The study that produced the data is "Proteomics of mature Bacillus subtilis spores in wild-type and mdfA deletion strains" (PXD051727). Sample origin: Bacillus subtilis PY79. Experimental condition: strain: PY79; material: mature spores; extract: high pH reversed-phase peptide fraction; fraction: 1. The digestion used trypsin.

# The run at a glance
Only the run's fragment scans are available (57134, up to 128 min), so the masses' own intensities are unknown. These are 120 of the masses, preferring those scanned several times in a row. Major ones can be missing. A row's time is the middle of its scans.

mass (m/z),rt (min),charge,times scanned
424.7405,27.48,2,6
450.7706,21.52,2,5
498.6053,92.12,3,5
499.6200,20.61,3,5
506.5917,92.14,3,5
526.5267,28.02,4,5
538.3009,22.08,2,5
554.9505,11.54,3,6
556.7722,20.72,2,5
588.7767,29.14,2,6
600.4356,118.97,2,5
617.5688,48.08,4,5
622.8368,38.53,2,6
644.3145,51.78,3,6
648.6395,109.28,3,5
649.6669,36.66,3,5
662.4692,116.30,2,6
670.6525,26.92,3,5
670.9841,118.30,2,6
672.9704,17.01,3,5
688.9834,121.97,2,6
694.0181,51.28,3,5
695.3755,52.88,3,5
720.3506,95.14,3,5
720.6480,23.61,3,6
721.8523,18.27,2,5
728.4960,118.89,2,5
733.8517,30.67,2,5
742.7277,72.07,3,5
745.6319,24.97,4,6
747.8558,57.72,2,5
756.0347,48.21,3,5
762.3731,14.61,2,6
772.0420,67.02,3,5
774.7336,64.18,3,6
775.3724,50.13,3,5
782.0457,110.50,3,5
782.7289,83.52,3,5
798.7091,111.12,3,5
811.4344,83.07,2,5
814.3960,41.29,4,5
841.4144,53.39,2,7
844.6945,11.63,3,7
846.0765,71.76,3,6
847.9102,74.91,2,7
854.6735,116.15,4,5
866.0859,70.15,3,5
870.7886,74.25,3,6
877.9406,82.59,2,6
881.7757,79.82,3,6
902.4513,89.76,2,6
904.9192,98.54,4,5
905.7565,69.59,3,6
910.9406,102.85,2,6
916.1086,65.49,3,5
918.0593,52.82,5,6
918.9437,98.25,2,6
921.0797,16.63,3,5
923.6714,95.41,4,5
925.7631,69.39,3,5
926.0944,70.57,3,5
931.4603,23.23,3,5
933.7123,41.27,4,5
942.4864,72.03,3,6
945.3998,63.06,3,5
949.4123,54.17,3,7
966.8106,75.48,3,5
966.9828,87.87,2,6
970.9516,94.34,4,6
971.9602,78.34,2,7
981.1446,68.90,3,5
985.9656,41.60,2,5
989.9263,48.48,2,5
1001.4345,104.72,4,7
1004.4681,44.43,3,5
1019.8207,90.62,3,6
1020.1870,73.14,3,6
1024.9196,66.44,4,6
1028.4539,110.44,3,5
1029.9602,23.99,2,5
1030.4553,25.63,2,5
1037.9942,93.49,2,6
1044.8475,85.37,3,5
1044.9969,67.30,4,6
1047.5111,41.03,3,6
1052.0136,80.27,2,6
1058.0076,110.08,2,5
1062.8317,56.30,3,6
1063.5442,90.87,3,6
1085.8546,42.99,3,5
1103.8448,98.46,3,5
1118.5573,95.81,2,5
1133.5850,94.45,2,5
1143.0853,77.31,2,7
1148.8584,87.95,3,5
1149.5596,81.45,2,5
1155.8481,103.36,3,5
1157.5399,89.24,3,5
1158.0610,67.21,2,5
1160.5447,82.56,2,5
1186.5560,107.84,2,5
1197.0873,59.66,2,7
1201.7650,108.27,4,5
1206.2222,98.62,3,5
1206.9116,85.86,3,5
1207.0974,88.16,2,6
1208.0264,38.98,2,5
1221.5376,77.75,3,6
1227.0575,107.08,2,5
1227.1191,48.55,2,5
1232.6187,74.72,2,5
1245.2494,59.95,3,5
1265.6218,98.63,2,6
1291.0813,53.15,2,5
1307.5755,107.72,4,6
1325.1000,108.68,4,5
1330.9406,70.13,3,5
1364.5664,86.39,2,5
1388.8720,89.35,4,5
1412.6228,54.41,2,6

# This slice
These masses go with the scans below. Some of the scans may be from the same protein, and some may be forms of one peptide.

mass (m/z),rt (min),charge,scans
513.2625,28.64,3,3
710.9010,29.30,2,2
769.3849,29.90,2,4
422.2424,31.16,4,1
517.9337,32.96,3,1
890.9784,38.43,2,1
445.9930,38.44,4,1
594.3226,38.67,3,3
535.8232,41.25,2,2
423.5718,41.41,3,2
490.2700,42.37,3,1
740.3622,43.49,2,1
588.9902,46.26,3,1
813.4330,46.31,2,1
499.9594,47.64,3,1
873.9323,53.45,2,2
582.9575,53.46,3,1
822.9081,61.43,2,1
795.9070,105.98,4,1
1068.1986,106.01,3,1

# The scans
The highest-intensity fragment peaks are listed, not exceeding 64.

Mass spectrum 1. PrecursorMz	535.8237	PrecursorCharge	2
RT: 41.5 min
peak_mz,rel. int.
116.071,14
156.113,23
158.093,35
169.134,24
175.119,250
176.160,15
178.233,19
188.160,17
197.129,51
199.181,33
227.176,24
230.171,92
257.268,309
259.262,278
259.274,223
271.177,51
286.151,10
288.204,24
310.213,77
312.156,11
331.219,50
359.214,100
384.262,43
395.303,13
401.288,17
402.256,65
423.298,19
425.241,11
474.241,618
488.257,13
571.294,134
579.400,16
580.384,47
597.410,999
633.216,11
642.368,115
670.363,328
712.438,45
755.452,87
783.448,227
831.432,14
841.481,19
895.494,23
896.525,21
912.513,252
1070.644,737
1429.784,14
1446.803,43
Potential peptides:
- (+229.16)-EDPVLIR (near certain, 99%)
Peak assignments:
- y1, 175.119
- y2, 288.204
- y3, 401.288
- y5, 597.410
- y6, 712.438
- b1, 359.214
- b2, 474.241
- b3, 571.294
- b4, 670.363
- b5, 783.448
- b6, 896.525
- y1-NH3, 158.093
- y2-NH3, 271.177
- y3-NH3, 384.262
- y5-NH3, 580.384
- a1, 331.219
- a4, 642.368
- a5, 755.452
- precursor, 1070.644
- internal-PV-CO, 169.134
- internal-PV, 197.129
- internal-LI-CO, 199.181
- internal-LI, 227.176
- internal-PVL, 310.213
- internal-DPV, 312.156
- internal-PVLI, 423.298
- internal-DPVL, 425.241
- intact tag, 230.171

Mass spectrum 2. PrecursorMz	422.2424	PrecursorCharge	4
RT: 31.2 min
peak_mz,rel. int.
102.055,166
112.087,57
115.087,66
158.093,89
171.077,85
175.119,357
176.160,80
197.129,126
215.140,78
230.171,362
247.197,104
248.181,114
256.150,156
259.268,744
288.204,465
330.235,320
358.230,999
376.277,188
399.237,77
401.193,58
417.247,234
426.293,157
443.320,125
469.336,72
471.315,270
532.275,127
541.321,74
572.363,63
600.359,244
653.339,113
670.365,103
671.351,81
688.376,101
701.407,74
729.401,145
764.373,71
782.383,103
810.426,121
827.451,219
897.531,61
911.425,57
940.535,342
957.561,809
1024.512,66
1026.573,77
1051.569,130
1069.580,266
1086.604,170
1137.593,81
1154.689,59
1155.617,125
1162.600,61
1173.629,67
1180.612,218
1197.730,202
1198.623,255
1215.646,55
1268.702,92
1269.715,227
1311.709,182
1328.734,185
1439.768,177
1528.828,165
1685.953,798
Potential peptides:
- (+229.16)-QIEEIRRDEIR (near certain, 99%)
Peak assignments:
- y1, 175.119
- y2, 288.204
- y3, 417.247
- y4, 532.275
- y5, 688.376
- y7, 957.561
- y8, 1086.604
- y9, 1215.646
- y10, 1328.734
- b1, 358.230
- b2, 471.315
- b3, 600.359
- b4, 729.401
- b7, 1154.689
- b8, 1269.715
- y1-NH3, 158.093
- y3-H2O, 399.237
- y5-H2O, 670.365
- y5-NH3, 671.351
- y6-NH3, 827.451
- y7-NH3, 940.535
- y8-NH3, 1069.580
- y9-NH3, 1198.623
- y10-NH3, 1311.709
- a1, 330.235
- a2, 443.320
- a3, 572.363
- a4, 701.407
- precursor, 1685.953
- internal-IRR, 426.293
- internal-IRRD, 541.321
- imm(E), 102.055
- imm(R-NH3), 112.087
- intact tag, 230.171

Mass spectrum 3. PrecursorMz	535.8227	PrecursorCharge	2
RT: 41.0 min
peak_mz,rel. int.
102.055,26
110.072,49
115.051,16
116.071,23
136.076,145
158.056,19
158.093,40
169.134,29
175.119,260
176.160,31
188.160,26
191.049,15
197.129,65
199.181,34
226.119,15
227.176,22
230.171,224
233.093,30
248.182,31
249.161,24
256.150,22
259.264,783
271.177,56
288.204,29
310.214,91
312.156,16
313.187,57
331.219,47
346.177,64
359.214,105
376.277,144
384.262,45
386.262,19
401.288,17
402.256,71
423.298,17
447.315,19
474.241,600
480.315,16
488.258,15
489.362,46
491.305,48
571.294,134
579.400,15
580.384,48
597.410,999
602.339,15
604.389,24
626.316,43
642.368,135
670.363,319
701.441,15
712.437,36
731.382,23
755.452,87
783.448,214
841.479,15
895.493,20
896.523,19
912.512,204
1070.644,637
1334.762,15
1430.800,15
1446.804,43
The same precursor as scan 1. Shared peaks include scan 1's b4, b5, b6, y1, y2, y3, y5 and y6.
Potential peptides:
- (+229.16)-EDPVLIR (near certain, 99%)
Peak assignments:
- y1, 175.119
- y2, 288.204
- y3, 401.288
- y5, 597.410
- y6, 712.437
- b1, 359.214
- b2, 474.241
- b3, 571.294
- b4, 670.363
- b5, 783.448
- b6, 896.523
- y1-NH3, 158.093
- y2-NH3, 271.177
- y3-NH3, 384.262
- y5-NH3, 580.384
- a1, 331.219
- a4, 642.368
- a5, 755.452
- precursor, 1070.644
- internal-PV-CO, 169.134
- internal-PV, 197.129
- internal-LI-CO, 199.181
- internal-LI, 227.176
- internal-PVL, 310.214
- internal-DPV, 312.156
- internal-PVLI, 423.298
- imm(E), 102.055
- intact tag, 230.171

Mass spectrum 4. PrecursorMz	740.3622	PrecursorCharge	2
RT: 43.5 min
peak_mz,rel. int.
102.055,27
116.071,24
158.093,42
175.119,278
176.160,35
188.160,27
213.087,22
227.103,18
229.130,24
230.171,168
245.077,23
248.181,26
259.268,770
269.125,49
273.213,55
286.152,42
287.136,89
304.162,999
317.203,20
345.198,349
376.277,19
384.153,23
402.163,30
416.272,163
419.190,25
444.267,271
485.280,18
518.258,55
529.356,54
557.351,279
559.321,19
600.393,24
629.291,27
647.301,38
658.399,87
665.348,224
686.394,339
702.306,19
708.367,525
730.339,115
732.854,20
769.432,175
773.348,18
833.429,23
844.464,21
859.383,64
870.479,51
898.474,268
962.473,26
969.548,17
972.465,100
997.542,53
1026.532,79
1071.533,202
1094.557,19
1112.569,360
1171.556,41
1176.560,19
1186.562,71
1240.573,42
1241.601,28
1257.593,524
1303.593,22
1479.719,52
Potential peptides:
- (+229.16)-DVLEM(+15.99)EVDER (near certain, 99%)
Peak assignments:
- y1, 175.119
- y2, 304.162
- y3, 419.190
- y4, 518.258
- y5, 647.301
- b1, 345.198
- b2, 444.267
- b3, 557.351
- b4, 686.394
- b5, 833.429
- b6, 962.473
- b8, 1176.560
- y1-NH3, 158.093
- y2-H2O, 286.152
- y2-NH3, 287.136
- y3-NH3, 402.163
- y5-H2O, 629.291
- y6-CH4SO, 730.339
- y7-CH4SO, 859.383
- y8-CH4SO, 972.465
- y9-CH4SO, 1071.533
- b5-CH4SO, 769.432
- b6-CH4SO, 898.474
- b7-CH4SO, 997.542
- b8-CH4SO, 1112.569
- a1, 317.203
- a2, 416.272
- a3, 529.356
- a4, 658.399
- precursor-CH4SO++, 708.367
- precursor, 1479.719
- internal-DE, 245.077
- imm(E), 102.055
- intact tag, 230.171

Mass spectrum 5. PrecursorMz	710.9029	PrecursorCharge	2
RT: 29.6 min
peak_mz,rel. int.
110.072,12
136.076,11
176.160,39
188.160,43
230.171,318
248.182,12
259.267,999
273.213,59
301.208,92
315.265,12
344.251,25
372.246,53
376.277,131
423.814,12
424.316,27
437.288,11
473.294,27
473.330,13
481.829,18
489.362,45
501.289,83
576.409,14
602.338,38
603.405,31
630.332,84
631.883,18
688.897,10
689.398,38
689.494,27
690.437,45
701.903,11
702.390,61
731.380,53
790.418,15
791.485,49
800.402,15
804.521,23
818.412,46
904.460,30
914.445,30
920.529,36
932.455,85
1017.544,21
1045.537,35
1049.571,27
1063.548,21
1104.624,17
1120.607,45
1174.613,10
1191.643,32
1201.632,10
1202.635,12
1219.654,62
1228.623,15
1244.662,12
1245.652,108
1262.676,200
Potential peptides:
- (+229.16)-AAEETSNLK(+229.16) (near certain, 99%)
Peak assignments:
- y1, 376.277
- y2, 489.362
- y3, 603.405
- y4, 690.437
- y5, 791.485
- y6, 920.529
- y7, 1049.571
- y8, 1120.607
- b1, 301.208
- b2, 372.246
- b3, 501.289
- b4, 630.332
- b5, 731.380
- b6, 818.412
- b7, 932.455
- b8, 1045.537
- b6-H2O, 800.402
- b7-H2O, 914.445
- a1, 273.213
- a2, 344.251
- a3, 473.294
- a4, 602.338
- a6, 790.418
- a7, 904.460
- a8, 1017.544
- precursor-H2O++, 701.903
- precursor-NH3++, 702.390
- intact tag, 230.171

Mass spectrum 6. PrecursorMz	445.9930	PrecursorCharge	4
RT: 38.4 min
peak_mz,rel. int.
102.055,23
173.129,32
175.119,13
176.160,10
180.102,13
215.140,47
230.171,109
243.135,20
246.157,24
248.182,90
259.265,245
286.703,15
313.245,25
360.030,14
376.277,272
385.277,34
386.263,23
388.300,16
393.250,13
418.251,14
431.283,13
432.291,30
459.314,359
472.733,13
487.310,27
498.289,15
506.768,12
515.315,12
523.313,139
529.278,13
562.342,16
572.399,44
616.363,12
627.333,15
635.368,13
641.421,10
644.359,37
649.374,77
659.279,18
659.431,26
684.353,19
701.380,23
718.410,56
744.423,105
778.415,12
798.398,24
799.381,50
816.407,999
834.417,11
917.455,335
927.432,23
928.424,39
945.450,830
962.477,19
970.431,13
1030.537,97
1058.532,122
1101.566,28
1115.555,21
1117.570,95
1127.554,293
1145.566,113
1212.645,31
Potential peptides:
- (+229.16)-REEGDEISLM(+15.99)K(+229.16) (near certain, 99%)
Peak assignments:
- y1, 376.277
- y2, 523.313
- b2, 515.315
- b3, 644.359
- b4, 701.380
- b5, 816.407
- b6, 945.450
- b7, 1058.532
- b8, 1145.566
- y2-CH4SO, 459.314
- y3-CH4SO, 572.399
- y4-CH4SO, 659.431
- b2-NH3, 498.289
- b3-NH3, 627.333
- b4-NH3, 684.353
- b5-H2O, 798.398
- b5-NH3, 799.381
- b6-H2O, 927.432
- b6-NH3, 928.424
- b8-H2O, 1127.554
- a3, 616.363
- a6, 917.455
- a7, 1030.537
- a8, 1117.570
- internal-EI-CO, 215.140
- internal-EI, 243.135
- imm(E), 102.055
- intact tag, 230.171

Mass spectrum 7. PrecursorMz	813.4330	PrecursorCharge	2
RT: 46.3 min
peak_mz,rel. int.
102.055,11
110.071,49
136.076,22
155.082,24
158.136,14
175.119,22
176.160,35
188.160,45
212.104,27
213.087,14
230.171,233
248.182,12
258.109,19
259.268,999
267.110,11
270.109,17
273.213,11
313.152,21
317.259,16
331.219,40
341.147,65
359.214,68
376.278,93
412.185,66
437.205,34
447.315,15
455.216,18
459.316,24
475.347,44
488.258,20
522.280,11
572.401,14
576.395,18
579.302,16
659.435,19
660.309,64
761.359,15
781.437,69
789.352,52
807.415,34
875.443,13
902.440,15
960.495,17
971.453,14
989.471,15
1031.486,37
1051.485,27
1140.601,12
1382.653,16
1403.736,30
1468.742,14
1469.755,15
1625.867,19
Potential peptides:
- (+229.16)-EEGDEISLM(+15.99)K(+229.16) isolated at M+1 (very likely, 90%)
Peak assignments:
- y1, 376.278
- b1, 359.214
- b2, 488.258
- b4, 660.309
- b5, 789.352
- b6, 902.440
- b7, 989.471
- y2-CH4SO, 459.316
- y3-CH4SO, 572.401
- y4-CH4SO, 659.435
- b7-H2O, 971.453
- a1, 331.219
- a5, 761.359
- imm(E), 102.055
- intact tag, 230.171

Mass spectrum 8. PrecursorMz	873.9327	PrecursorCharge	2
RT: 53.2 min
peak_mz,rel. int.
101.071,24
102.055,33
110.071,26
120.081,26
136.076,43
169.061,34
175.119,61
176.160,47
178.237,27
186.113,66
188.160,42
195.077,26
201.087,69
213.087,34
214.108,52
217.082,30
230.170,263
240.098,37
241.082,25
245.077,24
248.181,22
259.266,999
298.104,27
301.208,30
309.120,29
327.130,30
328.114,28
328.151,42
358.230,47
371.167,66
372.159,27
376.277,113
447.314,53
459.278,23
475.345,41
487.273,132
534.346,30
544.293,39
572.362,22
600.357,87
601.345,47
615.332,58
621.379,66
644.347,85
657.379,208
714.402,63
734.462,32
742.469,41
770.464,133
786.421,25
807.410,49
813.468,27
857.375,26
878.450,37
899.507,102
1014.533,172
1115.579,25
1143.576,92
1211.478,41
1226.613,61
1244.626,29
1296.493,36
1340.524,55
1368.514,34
Potential peptides:
- (+229.16)-QELGIEDETVGQEA (near certain, 99%)
Peak assignments:
- b1, 358.230
- b2, 487.273
- b3, 600.357
- b4, 657.379
- b5, 770.464
- b6, 899.507
- b7, 1014.533
- b8, 1143.576
- b9, 1244.626
- y2-H2O, 201.087
- b9-H2O, 1226.613
- a2, 459.278
- a3, 572.362
- a5, 742.469
- a8, 1115.579
- imm(Q), 101.071
- imm(E), 102.055
- intact tag, 230.170

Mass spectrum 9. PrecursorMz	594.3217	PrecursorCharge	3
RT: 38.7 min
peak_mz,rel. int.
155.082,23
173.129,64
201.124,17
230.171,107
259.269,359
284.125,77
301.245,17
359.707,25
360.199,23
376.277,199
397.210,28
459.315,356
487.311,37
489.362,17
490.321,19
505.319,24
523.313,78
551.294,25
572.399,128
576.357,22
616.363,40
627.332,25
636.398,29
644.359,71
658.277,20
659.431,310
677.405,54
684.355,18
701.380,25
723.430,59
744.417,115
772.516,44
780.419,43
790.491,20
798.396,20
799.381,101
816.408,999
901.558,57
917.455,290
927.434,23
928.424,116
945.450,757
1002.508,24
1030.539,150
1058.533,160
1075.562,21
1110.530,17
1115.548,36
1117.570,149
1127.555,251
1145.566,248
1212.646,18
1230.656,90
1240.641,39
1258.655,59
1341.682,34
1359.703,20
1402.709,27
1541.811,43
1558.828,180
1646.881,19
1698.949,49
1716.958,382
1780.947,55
The same neutral mass as scan 6, at another charge and at about the same time. Shared peaks include that scan's b3, b4, b5, b6, b7, b8, y1 and y2.
Potential peptides:
- (+229.16)-REEGDEISLM(+15.99)K(+229.16) (near certain, 99%)
Peak assignments:
- y1, 376.277
- y2, 523.313
- y3, 636.398
- y4, 723.430
- b3, 644.359
- b4, 701.380
- b5, 816.408
- b6, 945.450
- b7, 1058.533
- b8, 1145.566
- b9, 1258.655
- y2-CH4SO, 459.315
- y3-CH4SO, 572.399
- y4-CH4SO, 659.431
- y5-CH4SO, 772.516
- y6-CH4SO, 901.558
- b3-NH3, 627.332
- b4-NH3, 684.355
- b5-H2O, 798.396
- b5-NH3, 799.381
- b6-H2O, 927.434
- b6-NH3, 928.424
- b8-H2O, 1127.555
- b9-H2O, 1240.641
- b10-CH4SO, 1341.682
- a3, 616.363
- a6, 917.455
- a7, 1030.539
- a8, 1117.570
- a9, 1230.656
- precursor, 1780.947
- internal-IS-CO, 173.129
- internal-IS, 201.124
- intact tag, 230.171

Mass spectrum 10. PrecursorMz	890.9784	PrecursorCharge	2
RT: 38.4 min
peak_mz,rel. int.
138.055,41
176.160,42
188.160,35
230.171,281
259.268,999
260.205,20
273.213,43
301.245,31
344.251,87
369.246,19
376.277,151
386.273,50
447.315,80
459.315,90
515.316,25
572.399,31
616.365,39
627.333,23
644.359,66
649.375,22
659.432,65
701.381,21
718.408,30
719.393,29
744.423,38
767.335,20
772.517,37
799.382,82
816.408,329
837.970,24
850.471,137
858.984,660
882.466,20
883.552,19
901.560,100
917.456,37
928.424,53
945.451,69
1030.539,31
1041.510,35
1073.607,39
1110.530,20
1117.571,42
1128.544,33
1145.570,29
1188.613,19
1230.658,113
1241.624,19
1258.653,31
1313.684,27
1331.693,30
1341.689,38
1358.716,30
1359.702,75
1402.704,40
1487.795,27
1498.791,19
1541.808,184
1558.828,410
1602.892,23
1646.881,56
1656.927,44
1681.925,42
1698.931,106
The same neutral mass as scan 6, at another charge and at about the same time. Recurring here: scan 6's b2, b3, b4, b5, b6, b8 and y1.
Potential peptides:
- (+229.16)-REEGDEISLM(+15.99)K(+229.16) (near certain, 99%)
Peak assignments:
- y1, 376.277
- b1, 386.273
- b2, 515.316
- b3, 644.359
- b4, 701.381
- b5, 816.408
- b6, 945.451
- b8, 1145.570
- b9, 1258.653
- y2-CH4SO, 459.315
- y3-CH4SO, 572.399
- y4-CH4SO, 659.432
- y5-CH4SO, 772.517
- y6-CH4SO, 901.560
- y8-CH4SO, 1073.607
- y10-CH4SO, 1331.693
- b3-NH3, 627.333
- b5-NH3, 799.382
- b6-NH3, 928.424
- b7-NH3, 1041.510
- b8-NH3, 1128.544
- b9-NH3, 1241.624
- b10-CH4SO, 1341.689
- a3, 616.365
- a6, 917.456
- a8, 1117.571
- a9, 1230.658
- precursor-CH4SO++, 858.984
- precursor-NH3++, 882.466
- intact tag, 230.171

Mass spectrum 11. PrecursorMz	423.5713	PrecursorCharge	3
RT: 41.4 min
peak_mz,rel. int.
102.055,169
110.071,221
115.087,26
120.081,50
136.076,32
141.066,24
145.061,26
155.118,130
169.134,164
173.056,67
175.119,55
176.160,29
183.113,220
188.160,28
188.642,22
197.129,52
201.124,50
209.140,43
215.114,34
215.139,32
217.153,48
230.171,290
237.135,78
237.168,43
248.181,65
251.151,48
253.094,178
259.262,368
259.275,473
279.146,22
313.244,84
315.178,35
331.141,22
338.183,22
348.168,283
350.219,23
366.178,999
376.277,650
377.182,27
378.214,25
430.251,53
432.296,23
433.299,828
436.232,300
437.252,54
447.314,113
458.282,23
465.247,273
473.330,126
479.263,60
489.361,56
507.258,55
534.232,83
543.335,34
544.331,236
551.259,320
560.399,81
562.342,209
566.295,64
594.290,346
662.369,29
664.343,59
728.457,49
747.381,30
Potential peptides:
- DLHVEIEGK(+229.16) (near certain, 99%)
Peak assignments:
- y1, 376.277
- y1++, 188.642
- y2, 433.299
- y2++, 217.153
- y3, 562.342
- b3, 366.178
- b4, 465.247
- b5, 594.290
- y3-H2O, 544.331
- b3-H2O, 348.168
- a2, 201.124
- a3, 338.183
- a4, 437.252
- a5, 566.295
- internal-HV-CO, 209.140
- internal-HV, 237.135
- internal-LH, 251.151
- internal-LHV, 350.219
- internal-LHVE, 479.263
- imm(E), 102.055
- imm(H), 110.071
- intact tag, 230.171

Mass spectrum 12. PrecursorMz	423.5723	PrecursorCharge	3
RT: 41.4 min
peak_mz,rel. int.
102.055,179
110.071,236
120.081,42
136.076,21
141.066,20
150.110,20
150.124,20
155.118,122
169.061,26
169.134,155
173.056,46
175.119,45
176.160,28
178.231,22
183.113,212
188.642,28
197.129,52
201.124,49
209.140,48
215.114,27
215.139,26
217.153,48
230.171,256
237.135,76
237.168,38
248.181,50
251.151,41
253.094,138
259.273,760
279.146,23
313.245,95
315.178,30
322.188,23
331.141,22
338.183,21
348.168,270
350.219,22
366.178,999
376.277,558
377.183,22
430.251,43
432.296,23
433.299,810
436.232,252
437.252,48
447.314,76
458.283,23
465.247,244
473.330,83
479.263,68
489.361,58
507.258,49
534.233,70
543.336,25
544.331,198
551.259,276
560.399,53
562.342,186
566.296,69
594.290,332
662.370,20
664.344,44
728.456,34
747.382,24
Same precursor as scan 11 and at about the same time. Recurring here: that scan's b3, b4, b5, y1, y1++, y2, y2++ and y3.
Potential peptides:
- DLHVEIEGK(+229.16) (near certain, 99%)
Peak assignments:
- y1, 376.277
- y1++, 188.642
- y2, 433.299
- y2++, 217.153
- y3, 562.342
- b3, 366.178
- b4, 465.247
- b5, 594.290
- y3-H2O, 544.331
- b3-H2O, 348.168
- a2, 201.124
- a3, 338.183
- a4, 437.252
- a5, 566.296
- internal-HV-CO, 209.140
- internal-HV, 237.135
- internal-LH, 251.151
- internal-LHV, 350.219
- internal-LHVE, 479.263
- imm(E), 102.055
- imm(H), 110.071
- intact tag, 230.171

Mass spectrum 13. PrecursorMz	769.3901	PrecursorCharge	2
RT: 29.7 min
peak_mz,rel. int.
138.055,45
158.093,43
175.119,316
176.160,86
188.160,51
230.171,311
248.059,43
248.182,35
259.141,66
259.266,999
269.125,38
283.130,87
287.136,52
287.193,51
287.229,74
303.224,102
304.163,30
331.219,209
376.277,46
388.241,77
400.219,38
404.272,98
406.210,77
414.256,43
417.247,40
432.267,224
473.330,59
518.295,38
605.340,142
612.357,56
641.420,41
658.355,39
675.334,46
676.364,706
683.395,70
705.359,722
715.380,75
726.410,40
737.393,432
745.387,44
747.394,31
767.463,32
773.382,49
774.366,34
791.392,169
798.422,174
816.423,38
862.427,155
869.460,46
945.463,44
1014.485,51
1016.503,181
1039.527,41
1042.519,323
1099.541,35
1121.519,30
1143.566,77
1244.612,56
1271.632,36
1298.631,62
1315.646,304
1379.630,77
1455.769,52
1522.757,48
Potential peptides:
- (+229.16)-TTPM(+15.99)AN(+0.98)ASTIER (near certain, 98%)
Peak assignments:
- y1, 175.119
- y2, 304.163
- y3, 417.247
- y4, 518.295
- y7, 791.392
- b1, 331.219
- b2, 432.267
- b5, 747.394
- b6, 862.427
- y1-NH3, 158.093
- y2-NH3, 287.136
- y3-NH3, 400.219
- y7-H2O, 773.382
- y7-NH3, 774.366
- y9-CH4SO, 945.463
- y10-CH4SO, 1042.519
- y11-CH4SO, 1143.566
- b2-H2O, 414.256
- b4-CH4SO, 612.357
- b5-CH4SO, 683.395
- b6-CH4SO, 798.422
- b7-CH4SO, 869.460
- a1, 303.224
- a2, 404.272
- precursor-CH4SO++, 737.393
- intact tag, 230.171

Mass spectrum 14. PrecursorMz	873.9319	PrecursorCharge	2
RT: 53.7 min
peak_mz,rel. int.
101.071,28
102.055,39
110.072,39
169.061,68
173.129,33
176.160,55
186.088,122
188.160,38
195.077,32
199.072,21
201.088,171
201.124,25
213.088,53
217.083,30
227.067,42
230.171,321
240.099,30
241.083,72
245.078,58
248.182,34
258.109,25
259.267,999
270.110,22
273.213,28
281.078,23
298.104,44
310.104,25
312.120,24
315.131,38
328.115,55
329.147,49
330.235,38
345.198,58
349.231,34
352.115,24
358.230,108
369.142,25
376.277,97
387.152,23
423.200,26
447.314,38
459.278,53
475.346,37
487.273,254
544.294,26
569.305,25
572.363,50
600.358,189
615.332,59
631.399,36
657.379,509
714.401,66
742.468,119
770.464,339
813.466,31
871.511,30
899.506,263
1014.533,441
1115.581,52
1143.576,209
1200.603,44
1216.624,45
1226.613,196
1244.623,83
Same precursor as scan 8. Shared peaks include that scan's b2, b3, b4, b5, b6, b7, b8 and b9.
Potential peptides:
- (+229.16)-QELGIEDETVGQEA (near certain, 99%)
Peak assignments:
- b1, 358.230
- b2, 487.273
- b3, 600.358
- b4, 657.379
- b5, 770.464
- b6, 899.506
- b7, 1014.533
- b8, 1143.576
- b9, 1244.623
- y2-H2O, 201.088
- y3-H2O, 329.147
- y4-NH3, 387.152
- b9-H2O, 1226.613
- a1, 330.235
- a2, 459.278
- a3, 572.363
- a5, 742.468
- a6, 871.511
- a8, 1115.581
- a9, 1216.624
- internal-TV-CO, 173.129
- internal-GQ, 186.088
- internal-TV, 201.124
- internal-ED-CO, 217.083
- internal-ED-H2O, 227.067
- internal-QE-H2O, 240.099
- internal-ED, 245.078
- internal-QE, 258.109
- internal-GQE, 315.131
- imm(Q), 101.071
- imm(E), 102.055
- intact tag, 230.171

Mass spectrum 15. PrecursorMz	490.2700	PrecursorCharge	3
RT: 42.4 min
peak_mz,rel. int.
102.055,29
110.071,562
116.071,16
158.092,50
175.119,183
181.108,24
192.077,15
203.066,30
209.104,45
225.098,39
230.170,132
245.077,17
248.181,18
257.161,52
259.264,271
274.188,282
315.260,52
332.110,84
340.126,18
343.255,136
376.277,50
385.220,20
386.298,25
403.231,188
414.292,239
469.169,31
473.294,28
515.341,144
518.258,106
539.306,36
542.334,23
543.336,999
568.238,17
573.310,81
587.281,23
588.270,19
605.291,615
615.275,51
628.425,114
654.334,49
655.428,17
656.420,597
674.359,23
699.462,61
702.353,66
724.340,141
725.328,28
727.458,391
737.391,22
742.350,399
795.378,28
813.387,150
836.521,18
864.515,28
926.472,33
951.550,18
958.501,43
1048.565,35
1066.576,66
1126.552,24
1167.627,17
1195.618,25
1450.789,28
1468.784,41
Potential peptides:
- (+229.16)-LAELAHSDEVR (near certain, 99%)
Peak assignments:
- y1, 175.119
- y2, 274.188
- y3, 403.231
- y4, 518.258
- y5, 605.291
- y6, 742.350
- y7, 813.387
- y8, 926.472
- y10, 1126.552
- b1, 343.255
- b2, 414.292
- b3, 543.336
- b4, 656.420
- b5, 727.458
- b6, 864.515
- b7, 951.550
- b8, 1066.576
- b9, 1195.618
- y1-NH3, 158.092
- y2-NH3, 257.161
- y3-H2O, 385.220
- y5-H2O, 587.281
- y5-NH3, 588.270
- y6-H2O, 724.340
- y6-NH3, 725.328
- y7-H2O, 795.378
- b8-H2O, 1048.565
- a1, 315.260
- a2, 386.298
- a3, 515.341
- a4, 628.425
- a5, 699.462
- a6, 836.521
- a9, 1167.627
- internal-AH-CO, 181.108
- internal-SD, 203.066
- internal-AH, 209.104
- internal-HS, 225.098
- internal-DE, 245.077
- internal-SDE, 332.110
- internal-HSD, 340.126
- internal-HSDE, 469.169
- imm(E), 102.055
- imm(H), 110.071
- intact tag, 230.170

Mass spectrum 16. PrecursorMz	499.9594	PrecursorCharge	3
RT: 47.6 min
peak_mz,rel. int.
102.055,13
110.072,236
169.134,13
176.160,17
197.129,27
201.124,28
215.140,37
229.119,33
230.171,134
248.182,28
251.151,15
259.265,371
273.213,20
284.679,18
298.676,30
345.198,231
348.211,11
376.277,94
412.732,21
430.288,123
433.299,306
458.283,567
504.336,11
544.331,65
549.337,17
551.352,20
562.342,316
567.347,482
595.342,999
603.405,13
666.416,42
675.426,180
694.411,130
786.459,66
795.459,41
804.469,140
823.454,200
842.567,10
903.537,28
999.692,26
Relative to scan 12, the neutral mass is about 229.16 Da heavier. Recurring here: scan 12's y1, y2 and y3. Shifted by that mass: scan 12's b3 to 595.342, b4 to 694.411, b5 to 823.454.
Potential peptides:
- (+229.16)-DLHVEIEGK(+229.16) (near certain, 99%)
Peak assignments:
- y1, 376.277
- y2, 433.299
- y3, 562.342
- y4, 675.426
- y5, 804.469
- y6, 903.537
- b1, 345.198
- b2, 458.283
- b3, 595.342
- b4, 694.411
- b5, 823.454
- y3-H2O, 544.331
- y5-H2O, 786.459
- a2, 430.288
- a3, 567.347
- a4, 666.416
- a5, 795.459
- internal-VE-CO, 201.124
- internal-VE, 229.119
- internal-LH, 251.151
- imm(E), 102.055
- imm(H), 110.072
- intact tag, 230.171

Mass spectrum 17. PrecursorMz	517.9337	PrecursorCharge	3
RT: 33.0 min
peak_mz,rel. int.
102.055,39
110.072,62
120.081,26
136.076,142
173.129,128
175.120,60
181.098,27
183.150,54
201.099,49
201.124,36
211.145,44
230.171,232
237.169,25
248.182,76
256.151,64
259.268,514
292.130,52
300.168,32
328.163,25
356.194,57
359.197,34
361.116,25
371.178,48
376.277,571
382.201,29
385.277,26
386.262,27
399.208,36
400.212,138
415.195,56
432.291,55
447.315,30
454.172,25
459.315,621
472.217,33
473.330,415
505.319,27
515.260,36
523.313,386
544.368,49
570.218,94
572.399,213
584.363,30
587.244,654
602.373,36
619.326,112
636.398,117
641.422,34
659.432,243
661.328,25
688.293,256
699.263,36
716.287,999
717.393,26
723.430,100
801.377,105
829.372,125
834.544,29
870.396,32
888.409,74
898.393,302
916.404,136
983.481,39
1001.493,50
Compared with scan 10, the neutral mass is about 229.16 Da lighter. The peaks in common include that scan's y1. Shifted by that mass: scan 10's b3 to 415.195, b4 to 472.217, b5 to 587.244, b6 to 716.287, b8 to 916.404.
Potential peptides:
- REEGDEISLM(+15.99)K(+229.16) (near certain, 99%)
Peak assignments:
- y1, 376.277
- y2, 523.313
- y3, 636.398
- y4, 723.430
- b3, 415.195
- b4, 472.217
- b5, 587.244
- b6, 716.287
- b7, 829.372
- b8, 916.404
- y2-CH4SO, 459.315
- y3-CH4SO, 572.399
- y4-CH4SO, 659.432
- b5-NH3, 570.218
- b6-NH3, 699.263
- b8-H2O, 898.393
- a6, 688.293
- a7, 801.377
- a8, 888.409
- internal-IS-CO, 173.129
- internal-IS, 201.124
- imm(E), 102.055
- intact tag, 230.171

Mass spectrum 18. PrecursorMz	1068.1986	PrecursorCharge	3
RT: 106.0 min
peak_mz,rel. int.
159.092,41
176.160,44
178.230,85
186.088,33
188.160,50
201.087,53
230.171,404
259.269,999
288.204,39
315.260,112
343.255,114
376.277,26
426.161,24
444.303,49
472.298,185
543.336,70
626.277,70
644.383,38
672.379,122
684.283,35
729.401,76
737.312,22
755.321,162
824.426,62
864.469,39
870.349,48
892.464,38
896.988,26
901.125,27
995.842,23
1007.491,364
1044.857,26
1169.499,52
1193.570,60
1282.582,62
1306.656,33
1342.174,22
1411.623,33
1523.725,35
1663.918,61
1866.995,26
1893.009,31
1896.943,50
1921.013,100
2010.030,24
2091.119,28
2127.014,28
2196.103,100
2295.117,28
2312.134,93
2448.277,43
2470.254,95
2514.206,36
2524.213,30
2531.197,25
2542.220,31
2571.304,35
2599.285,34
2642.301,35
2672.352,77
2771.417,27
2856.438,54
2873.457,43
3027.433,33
Potential peptides:
- (+229.16)-LEAEGYDWIK(+229.16)QELGIEDETVGQEA, carrying a sodium ion in place of a proton (+21.982 Da) at an undetermined site (very likely, 90%)
Peak assignments:
- y4, 426.161
- y6, 626.277
- y7, 755.321
- y8, 870.349
- y11, 1169.499
- y12, 1282.582
- y13, 1411.623
- y15, 1896.943
- y16, 2010.030
- y17, 2196.103
- b1, 343.255
- b2, 472.298
- b3, 543.336
- b4, 672.379
- b5, 729.401
- b6, 892.464
- b7, 1007.491
- b8, 1193.570
- b9, 1306.656
- b10, 1663.918
- b12, 1921.013
- b14, 2091.119
- b17, 2448.277
- y7-H2O, 737.312
- y20-NH3, 2514.206
- a1, 315.260
- a2, 444.303
- a4, 644.383
- a6, 864.469
- internal-GQ, 186.088
- internal-EA, 201.087
- imm(W), 159.092
- intact tag, 230.171

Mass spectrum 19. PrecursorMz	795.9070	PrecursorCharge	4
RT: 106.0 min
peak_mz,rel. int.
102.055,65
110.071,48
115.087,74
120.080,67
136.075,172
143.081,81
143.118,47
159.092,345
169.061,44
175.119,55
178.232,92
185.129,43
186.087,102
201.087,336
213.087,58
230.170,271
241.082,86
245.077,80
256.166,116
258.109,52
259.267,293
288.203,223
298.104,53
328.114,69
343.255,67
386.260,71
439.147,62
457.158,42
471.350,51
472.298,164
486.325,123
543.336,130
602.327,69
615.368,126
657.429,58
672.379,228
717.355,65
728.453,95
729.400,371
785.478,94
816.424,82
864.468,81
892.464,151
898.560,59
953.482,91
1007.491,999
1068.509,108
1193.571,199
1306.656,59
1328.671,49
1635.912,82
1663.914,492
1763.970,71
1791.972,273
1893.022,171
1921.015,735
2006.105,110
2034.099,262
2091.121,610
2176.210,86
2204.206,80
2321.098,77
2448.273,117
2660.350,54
Relative to scan 18, the neutral mass is about 21.98 Da lighter. Shared peaks include that scan's b6, b7, b8, b9, b10, b12, b14 and b17.
Potential peptides:
- (+229.16)-LEAEGYDWIK(+229.16)QELGIEDETVGQEA (near certain, 99%)
Peak assignments:
- b1, 343.255
- b2, 472.298
- b3, 543.336
- b4, 672.379
- b5, 729.400
- b6, 892.464
- b7, 1007.491
- b8, 1193.571
- b9, 1306.656
- b10, 1663.914
- b11, 1791.972
- b12, 1921.015
- b13, 2034.099
- b14, 2091.121
- b15, 2204.206
- b17, 2448.273
- y2-H2O, 201.087
- b19-H2O, 2660.350
- a6, 864.468
- a10, 1635.912
- a11, 1763.970
- a12, 1893.022
- a13, 2006.105
- a15, 2176.210
- internal-GQ, 186.087
- internal-ED, 245.077
- internal-QE, 258.109
- internal-IK(+229.16), 471.350
- internal-K(+229.16)Q, 486.325
- internal-K(+229.16)QE, 615.368
- internal-WIK(+229.16), 657.429
- internal-IK(+229.16)QE, 728.453
- imm(E), 102.055
- imm(Y), 136.075
- imm(W), 159.092
- intact tag, 230.170

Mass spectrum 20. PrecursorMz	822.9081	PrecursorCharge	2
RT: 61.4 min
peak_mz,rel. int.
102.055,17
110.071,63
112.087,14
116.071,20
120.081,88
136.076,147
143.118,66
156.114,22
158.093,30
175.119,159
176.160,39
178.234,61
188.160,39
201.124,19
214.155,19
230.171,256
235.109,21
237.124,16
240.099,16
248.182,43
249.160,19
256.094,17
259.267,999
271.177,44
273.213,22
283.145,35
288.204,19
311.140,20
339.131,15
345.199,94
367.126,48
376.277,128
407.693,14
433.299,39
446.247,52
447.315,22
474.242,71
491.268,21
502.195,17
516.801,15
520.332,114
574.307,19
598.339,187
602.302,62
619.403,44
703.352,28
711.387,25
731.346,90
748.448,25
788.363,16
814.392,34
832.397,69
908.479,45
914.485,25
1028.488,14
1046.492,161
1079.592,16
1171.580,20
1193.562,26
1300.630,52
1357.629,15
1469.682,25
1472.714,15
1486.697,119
Potential peptides:
- (+229.16)-DEQETVDFYLR isolated at M+1 (near certain, 99%)
Peak assignments:
- y1, 175.119
- y2, 288.204
- y4, 598.339
- b1, 345.199
- b2, 474.242
- b3, 602.302
- b4, 731.346
- b5, 832.397
- b7, 1046.492
- b8, 1193.562
- y1-NH3, 158.093
- y2-NH3, 271.177
- b5-H2O, 814.392
- b7-H2O, 1028.488
- a2, 446.247
- a3, 574.307
- a4, 703.352
- imm(E), 102.055
- imm(R-NH3), 112.087
- imm(F), 120.081
- imm(Y), 136.076
- intact tag, 230.171

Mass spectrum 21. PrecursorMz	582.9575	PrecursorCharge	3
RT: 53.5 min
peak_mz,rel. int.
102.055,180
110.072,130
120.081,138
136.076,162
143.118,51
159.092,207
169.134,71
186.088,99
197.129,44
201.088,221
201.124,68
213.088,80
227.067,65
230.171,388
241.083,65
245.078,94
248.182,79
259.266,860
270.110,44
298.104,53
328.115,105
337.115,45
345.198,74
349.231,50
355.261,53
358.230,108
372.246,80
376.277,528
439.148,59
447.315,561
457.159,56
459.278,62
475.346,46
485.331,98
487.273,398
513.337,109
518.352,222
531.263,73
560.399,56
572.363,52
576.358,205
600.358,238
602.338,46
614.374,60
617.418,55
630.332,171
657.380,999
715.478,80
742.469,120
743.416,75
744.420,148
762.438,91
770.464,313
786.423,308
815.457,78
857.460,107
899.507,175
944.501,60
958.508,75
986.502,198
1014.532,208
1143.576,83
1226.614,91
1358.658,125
The same neutral mass as scan 8, at another charge and at about the same time. Recurring here: that scan's b1, b2, b3, b4, b5, b6, b7 and b8.
Potential peptides:
- (+229.16)-QELGIEDETVGQEA (near certain, 99%)
Peak assignments:
- b1, 358.230
- b2, 487.273
- b3, 600.358
- b4, 657.380
- b5, 770.464
- b6, 899.507
- b7, 1014.532
- b8, 1143.576
- y2-H2O, 201.088
- b9-H2O, 1226.614
- a2, 459.278
- a3, 572.363
- a5, 742.469
- imm(E), 102.055
- intact tag, 230.171

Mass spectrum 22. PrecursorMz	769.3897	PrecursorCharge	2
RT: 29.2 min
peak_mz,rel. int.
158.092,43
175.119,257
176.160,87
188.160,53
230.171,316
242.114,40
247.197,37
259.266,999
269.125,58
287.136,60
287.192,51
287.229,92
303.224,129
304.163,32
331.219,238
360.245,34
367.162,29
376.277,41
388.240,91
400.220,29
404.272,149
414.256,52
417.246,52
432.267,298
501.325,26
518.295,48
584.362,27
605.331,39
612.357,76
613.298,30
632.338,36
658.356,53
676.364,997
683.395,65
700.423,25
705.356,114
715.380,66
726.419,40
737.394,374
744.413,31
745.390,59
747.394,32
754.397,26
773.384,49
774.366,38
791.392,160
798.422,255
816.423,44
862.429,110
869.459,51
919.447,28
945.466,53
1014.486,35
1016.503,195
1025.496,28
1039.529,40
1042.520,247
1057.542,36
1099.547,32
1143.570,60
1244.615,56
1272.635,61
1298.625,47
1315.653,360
Same precursor as scan 13. The peaks in common include scan 13's b2, b5, b6, y1, y2, y3, y4 and y7.
Potential peptides:
- (+229.16)-TTPM(+15.99)AN(+0.98)ASTIER (near certain, 98%)
Peak assignments:
- y1, 175.119
- y2, 304.163
- y3, 417.246
- y4, 518.295
- y5, 605.331
- y7, 791.392
- b1, 331.219
- b2, 432.267
- b5, 747.394
- b6, 862.429
- y1-NH3, 158.092
- y2-NH3, 287.136
- y3-NH3, 400.220
- y7-H2O, 773.384
- y7-NH3, 774.366
- y9-CH4SO, 945.466
- y10-CH4SO, 1042.520
- y11-CH4SO, 1143.570
- b2-H2O, 414.256
- b4-CH4SO, 612.357
- b5-CH4SO, 683.395
- b6-CH4SO, 798.422
- b7-CH4SO, 869.459
- b9-CH4SO, 1057.542
- a1, 303.224
- a2, 404.272
- a3, 501.325
- precursor-CH4SO++, 737.394
- intact tag, 230.171

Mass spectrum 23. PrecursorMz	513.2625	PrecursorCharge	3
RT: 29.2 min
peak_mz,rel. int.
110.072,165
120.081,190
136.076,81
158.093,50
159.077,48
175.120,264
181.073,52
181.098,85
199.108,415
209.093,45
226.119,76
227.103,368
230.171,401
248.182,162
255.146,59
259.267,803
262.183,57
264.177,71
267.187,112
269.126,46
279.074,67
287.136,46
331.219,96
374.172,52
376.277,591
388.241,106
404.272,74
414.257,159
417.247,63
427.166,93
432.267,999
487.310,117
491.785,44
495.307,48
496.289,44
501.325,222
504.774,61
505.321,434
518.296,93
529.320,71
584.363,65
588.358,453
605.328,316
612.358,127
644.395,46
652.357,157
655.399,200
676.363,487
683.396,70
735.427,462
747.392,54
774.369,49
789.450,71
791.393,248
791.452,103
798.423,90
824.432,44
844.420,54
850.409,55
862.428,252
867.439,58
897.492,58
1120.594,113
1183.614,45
Potential peptides:
- (+229.16)-TTPM(+15.99)AN(+0.98)ASTIER (toss-up, 40%)
Peak assignments:
- y1, 175.120
- y3, 417.247
- y4, 518.296
- y5, 605.328
- y7, 791.393
- b1, 331.219
- b2, 432.267
- b3, 529.320
- b4, 676.363
- b5, 747.392
- b6, 862.428
- y1-NH3, 158.093
- y2-NH3, 287.136
- y7-NH3, 774.369
- b2-H2O, 414.257
- b4-CH4SO, 612.358
- b5-CH4SO, 683.396
- b6-CH4SO, 798.423
- a2, 404.272
- a3, 501.325
- intact tag, 230.171

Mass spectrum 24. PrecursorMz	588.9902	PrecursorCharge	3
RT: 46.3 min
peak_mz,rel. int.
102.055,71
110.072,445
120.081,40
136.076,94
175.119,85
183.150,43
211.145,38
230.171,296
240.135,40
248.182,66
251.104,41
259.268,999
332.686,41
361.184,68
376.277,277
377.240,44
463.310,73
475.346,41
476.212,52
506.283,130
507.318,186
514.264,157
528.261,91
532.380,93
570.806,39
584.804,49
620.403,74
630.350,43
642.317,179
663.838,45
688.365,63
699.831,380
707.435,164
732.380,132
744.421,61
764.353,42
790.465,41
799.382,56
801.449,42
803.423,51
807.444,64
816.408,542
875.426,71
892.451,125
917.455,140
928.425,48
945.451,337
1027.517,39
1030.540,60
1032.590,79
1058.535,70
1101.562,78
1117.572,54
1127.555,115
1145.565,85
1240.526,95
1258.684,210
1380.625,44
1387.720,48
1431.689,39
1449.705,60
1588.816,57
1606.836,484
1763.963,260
Relative to scan 10, the neutral mass is about 15.99 Da lighter. The peaks in common include that scan's b5, b6, b8 and y1.
Potential peptides:
- (+229.16)-REEGDEISLMK(+229.16) (near certain, 99%)
Peak assignments:
- y1, 376.277
- y2, 507.318
- y3, 620.403
- y4, 707.435
- b5, 816.408
- b6, 945.451
- b7, 1058.535
- b8, 1145.565
- b5-NH3, 799.382
- b6-NH3, 928.425
- b8-H2O, 1127.555
- a6, 917.455
- a7, 1030.540
- a8, 1117.572
- imm(E), 102.055
- intact tag, 230.171
Another precursor seems to contribute: (+229.16)-FEPELEEEK(+229.16)R (3+), giving y1 175.119, b2 506.283, y2 532.380, b4 732.380, y4 790.465, y6 1032.590, y8 1258.684

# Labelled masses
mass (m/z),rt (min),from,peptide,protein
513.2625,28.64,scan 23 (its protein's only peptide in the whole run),(+229.16)-TTPM(+15.99)AN(+0.98)ASTIER (only a guess),"rplM, if the peptide is right (rests on one peptide)"
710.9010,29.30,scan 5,(+229.16)-AAEETSNLK(+229.16),yhjR
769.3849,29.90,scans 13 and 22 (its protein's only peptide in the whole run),(+229.16)-TTPM(+15.99)AN(+0.98)ASTIER,rplM (rests on one peptide)
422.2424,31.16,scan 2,(+229.16)-QIEEIRRDEIR,yhjR
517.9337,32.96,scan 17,REEGDEISLM(+15.99)K(+229.16),sufC
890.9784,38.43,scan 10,(+229.16)-REEGDEISLM(+15.99)K(+229.16),sufC
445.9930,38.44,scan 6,(+229.16)-REEGDEISLM(+15.99)K(+229.16),sufC
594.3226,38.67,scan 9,(+229.16)-REEGDEISLM(+15.99)K(+229.16),sufC
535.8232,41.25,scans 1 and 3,(+229.16)-EDPVLIR,yhjR
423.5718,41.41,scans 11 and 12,DLHVEIEGK(+229.16),sufC
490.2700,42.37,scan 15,(+229.16)-LAELAHSDEVR,yhjR
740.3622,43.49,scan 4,(+229.16)-DVLEM(+15.99)EVDER,sufC
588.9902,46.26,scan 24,(+229.16)-REEGDEISLMK(+229.16),sufC
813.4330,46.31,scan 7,(+229.16)-EEGDEISLM(+15.99)K(+229.16) isolated at M+1,sufC
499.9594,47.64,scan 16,(+229.16)-DLHVEIEGK(+229.16),sufC
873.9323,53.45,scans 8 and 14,(+229.16)-QELGIEDETVGQEA,sufC
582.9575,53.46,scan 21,(+229.16)-QELGIEDETVGQEA,sufC
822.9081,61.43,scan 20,(+229.16)-DEQETVDFYLR isolated at M+1,yhjR
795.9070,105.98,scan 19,(+229.16)-LEAEGYDWIK(+229.16)QELGIEDETVGQEA,sufC
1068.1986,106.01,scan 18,(+229.16)-LEAEGYDWIK(+229.16)QELGIEDETVGQEA with a sodium ion in place of a proton (+21.982 Da); the site is not settled,sufC

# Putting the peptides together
- Scans 1, 2, 3, 5, 15 and 20: 5 peptides of Uncharacterized protein YhjR (yhjR, O07572). These scans cover residues 14-20, 39-49, 51-61 and 100-119 of its 145 residues.
- Scans 4, 6, 7, 8, 9, 10, 11, 12, 14, 16, 17, 18, 19, 21 and 24: 6 peptides of Vegetative protein 296 (sufC, P80866). These scans cover residues 10-18, 70-79, 111-121 and 238-261 of its 261 residues.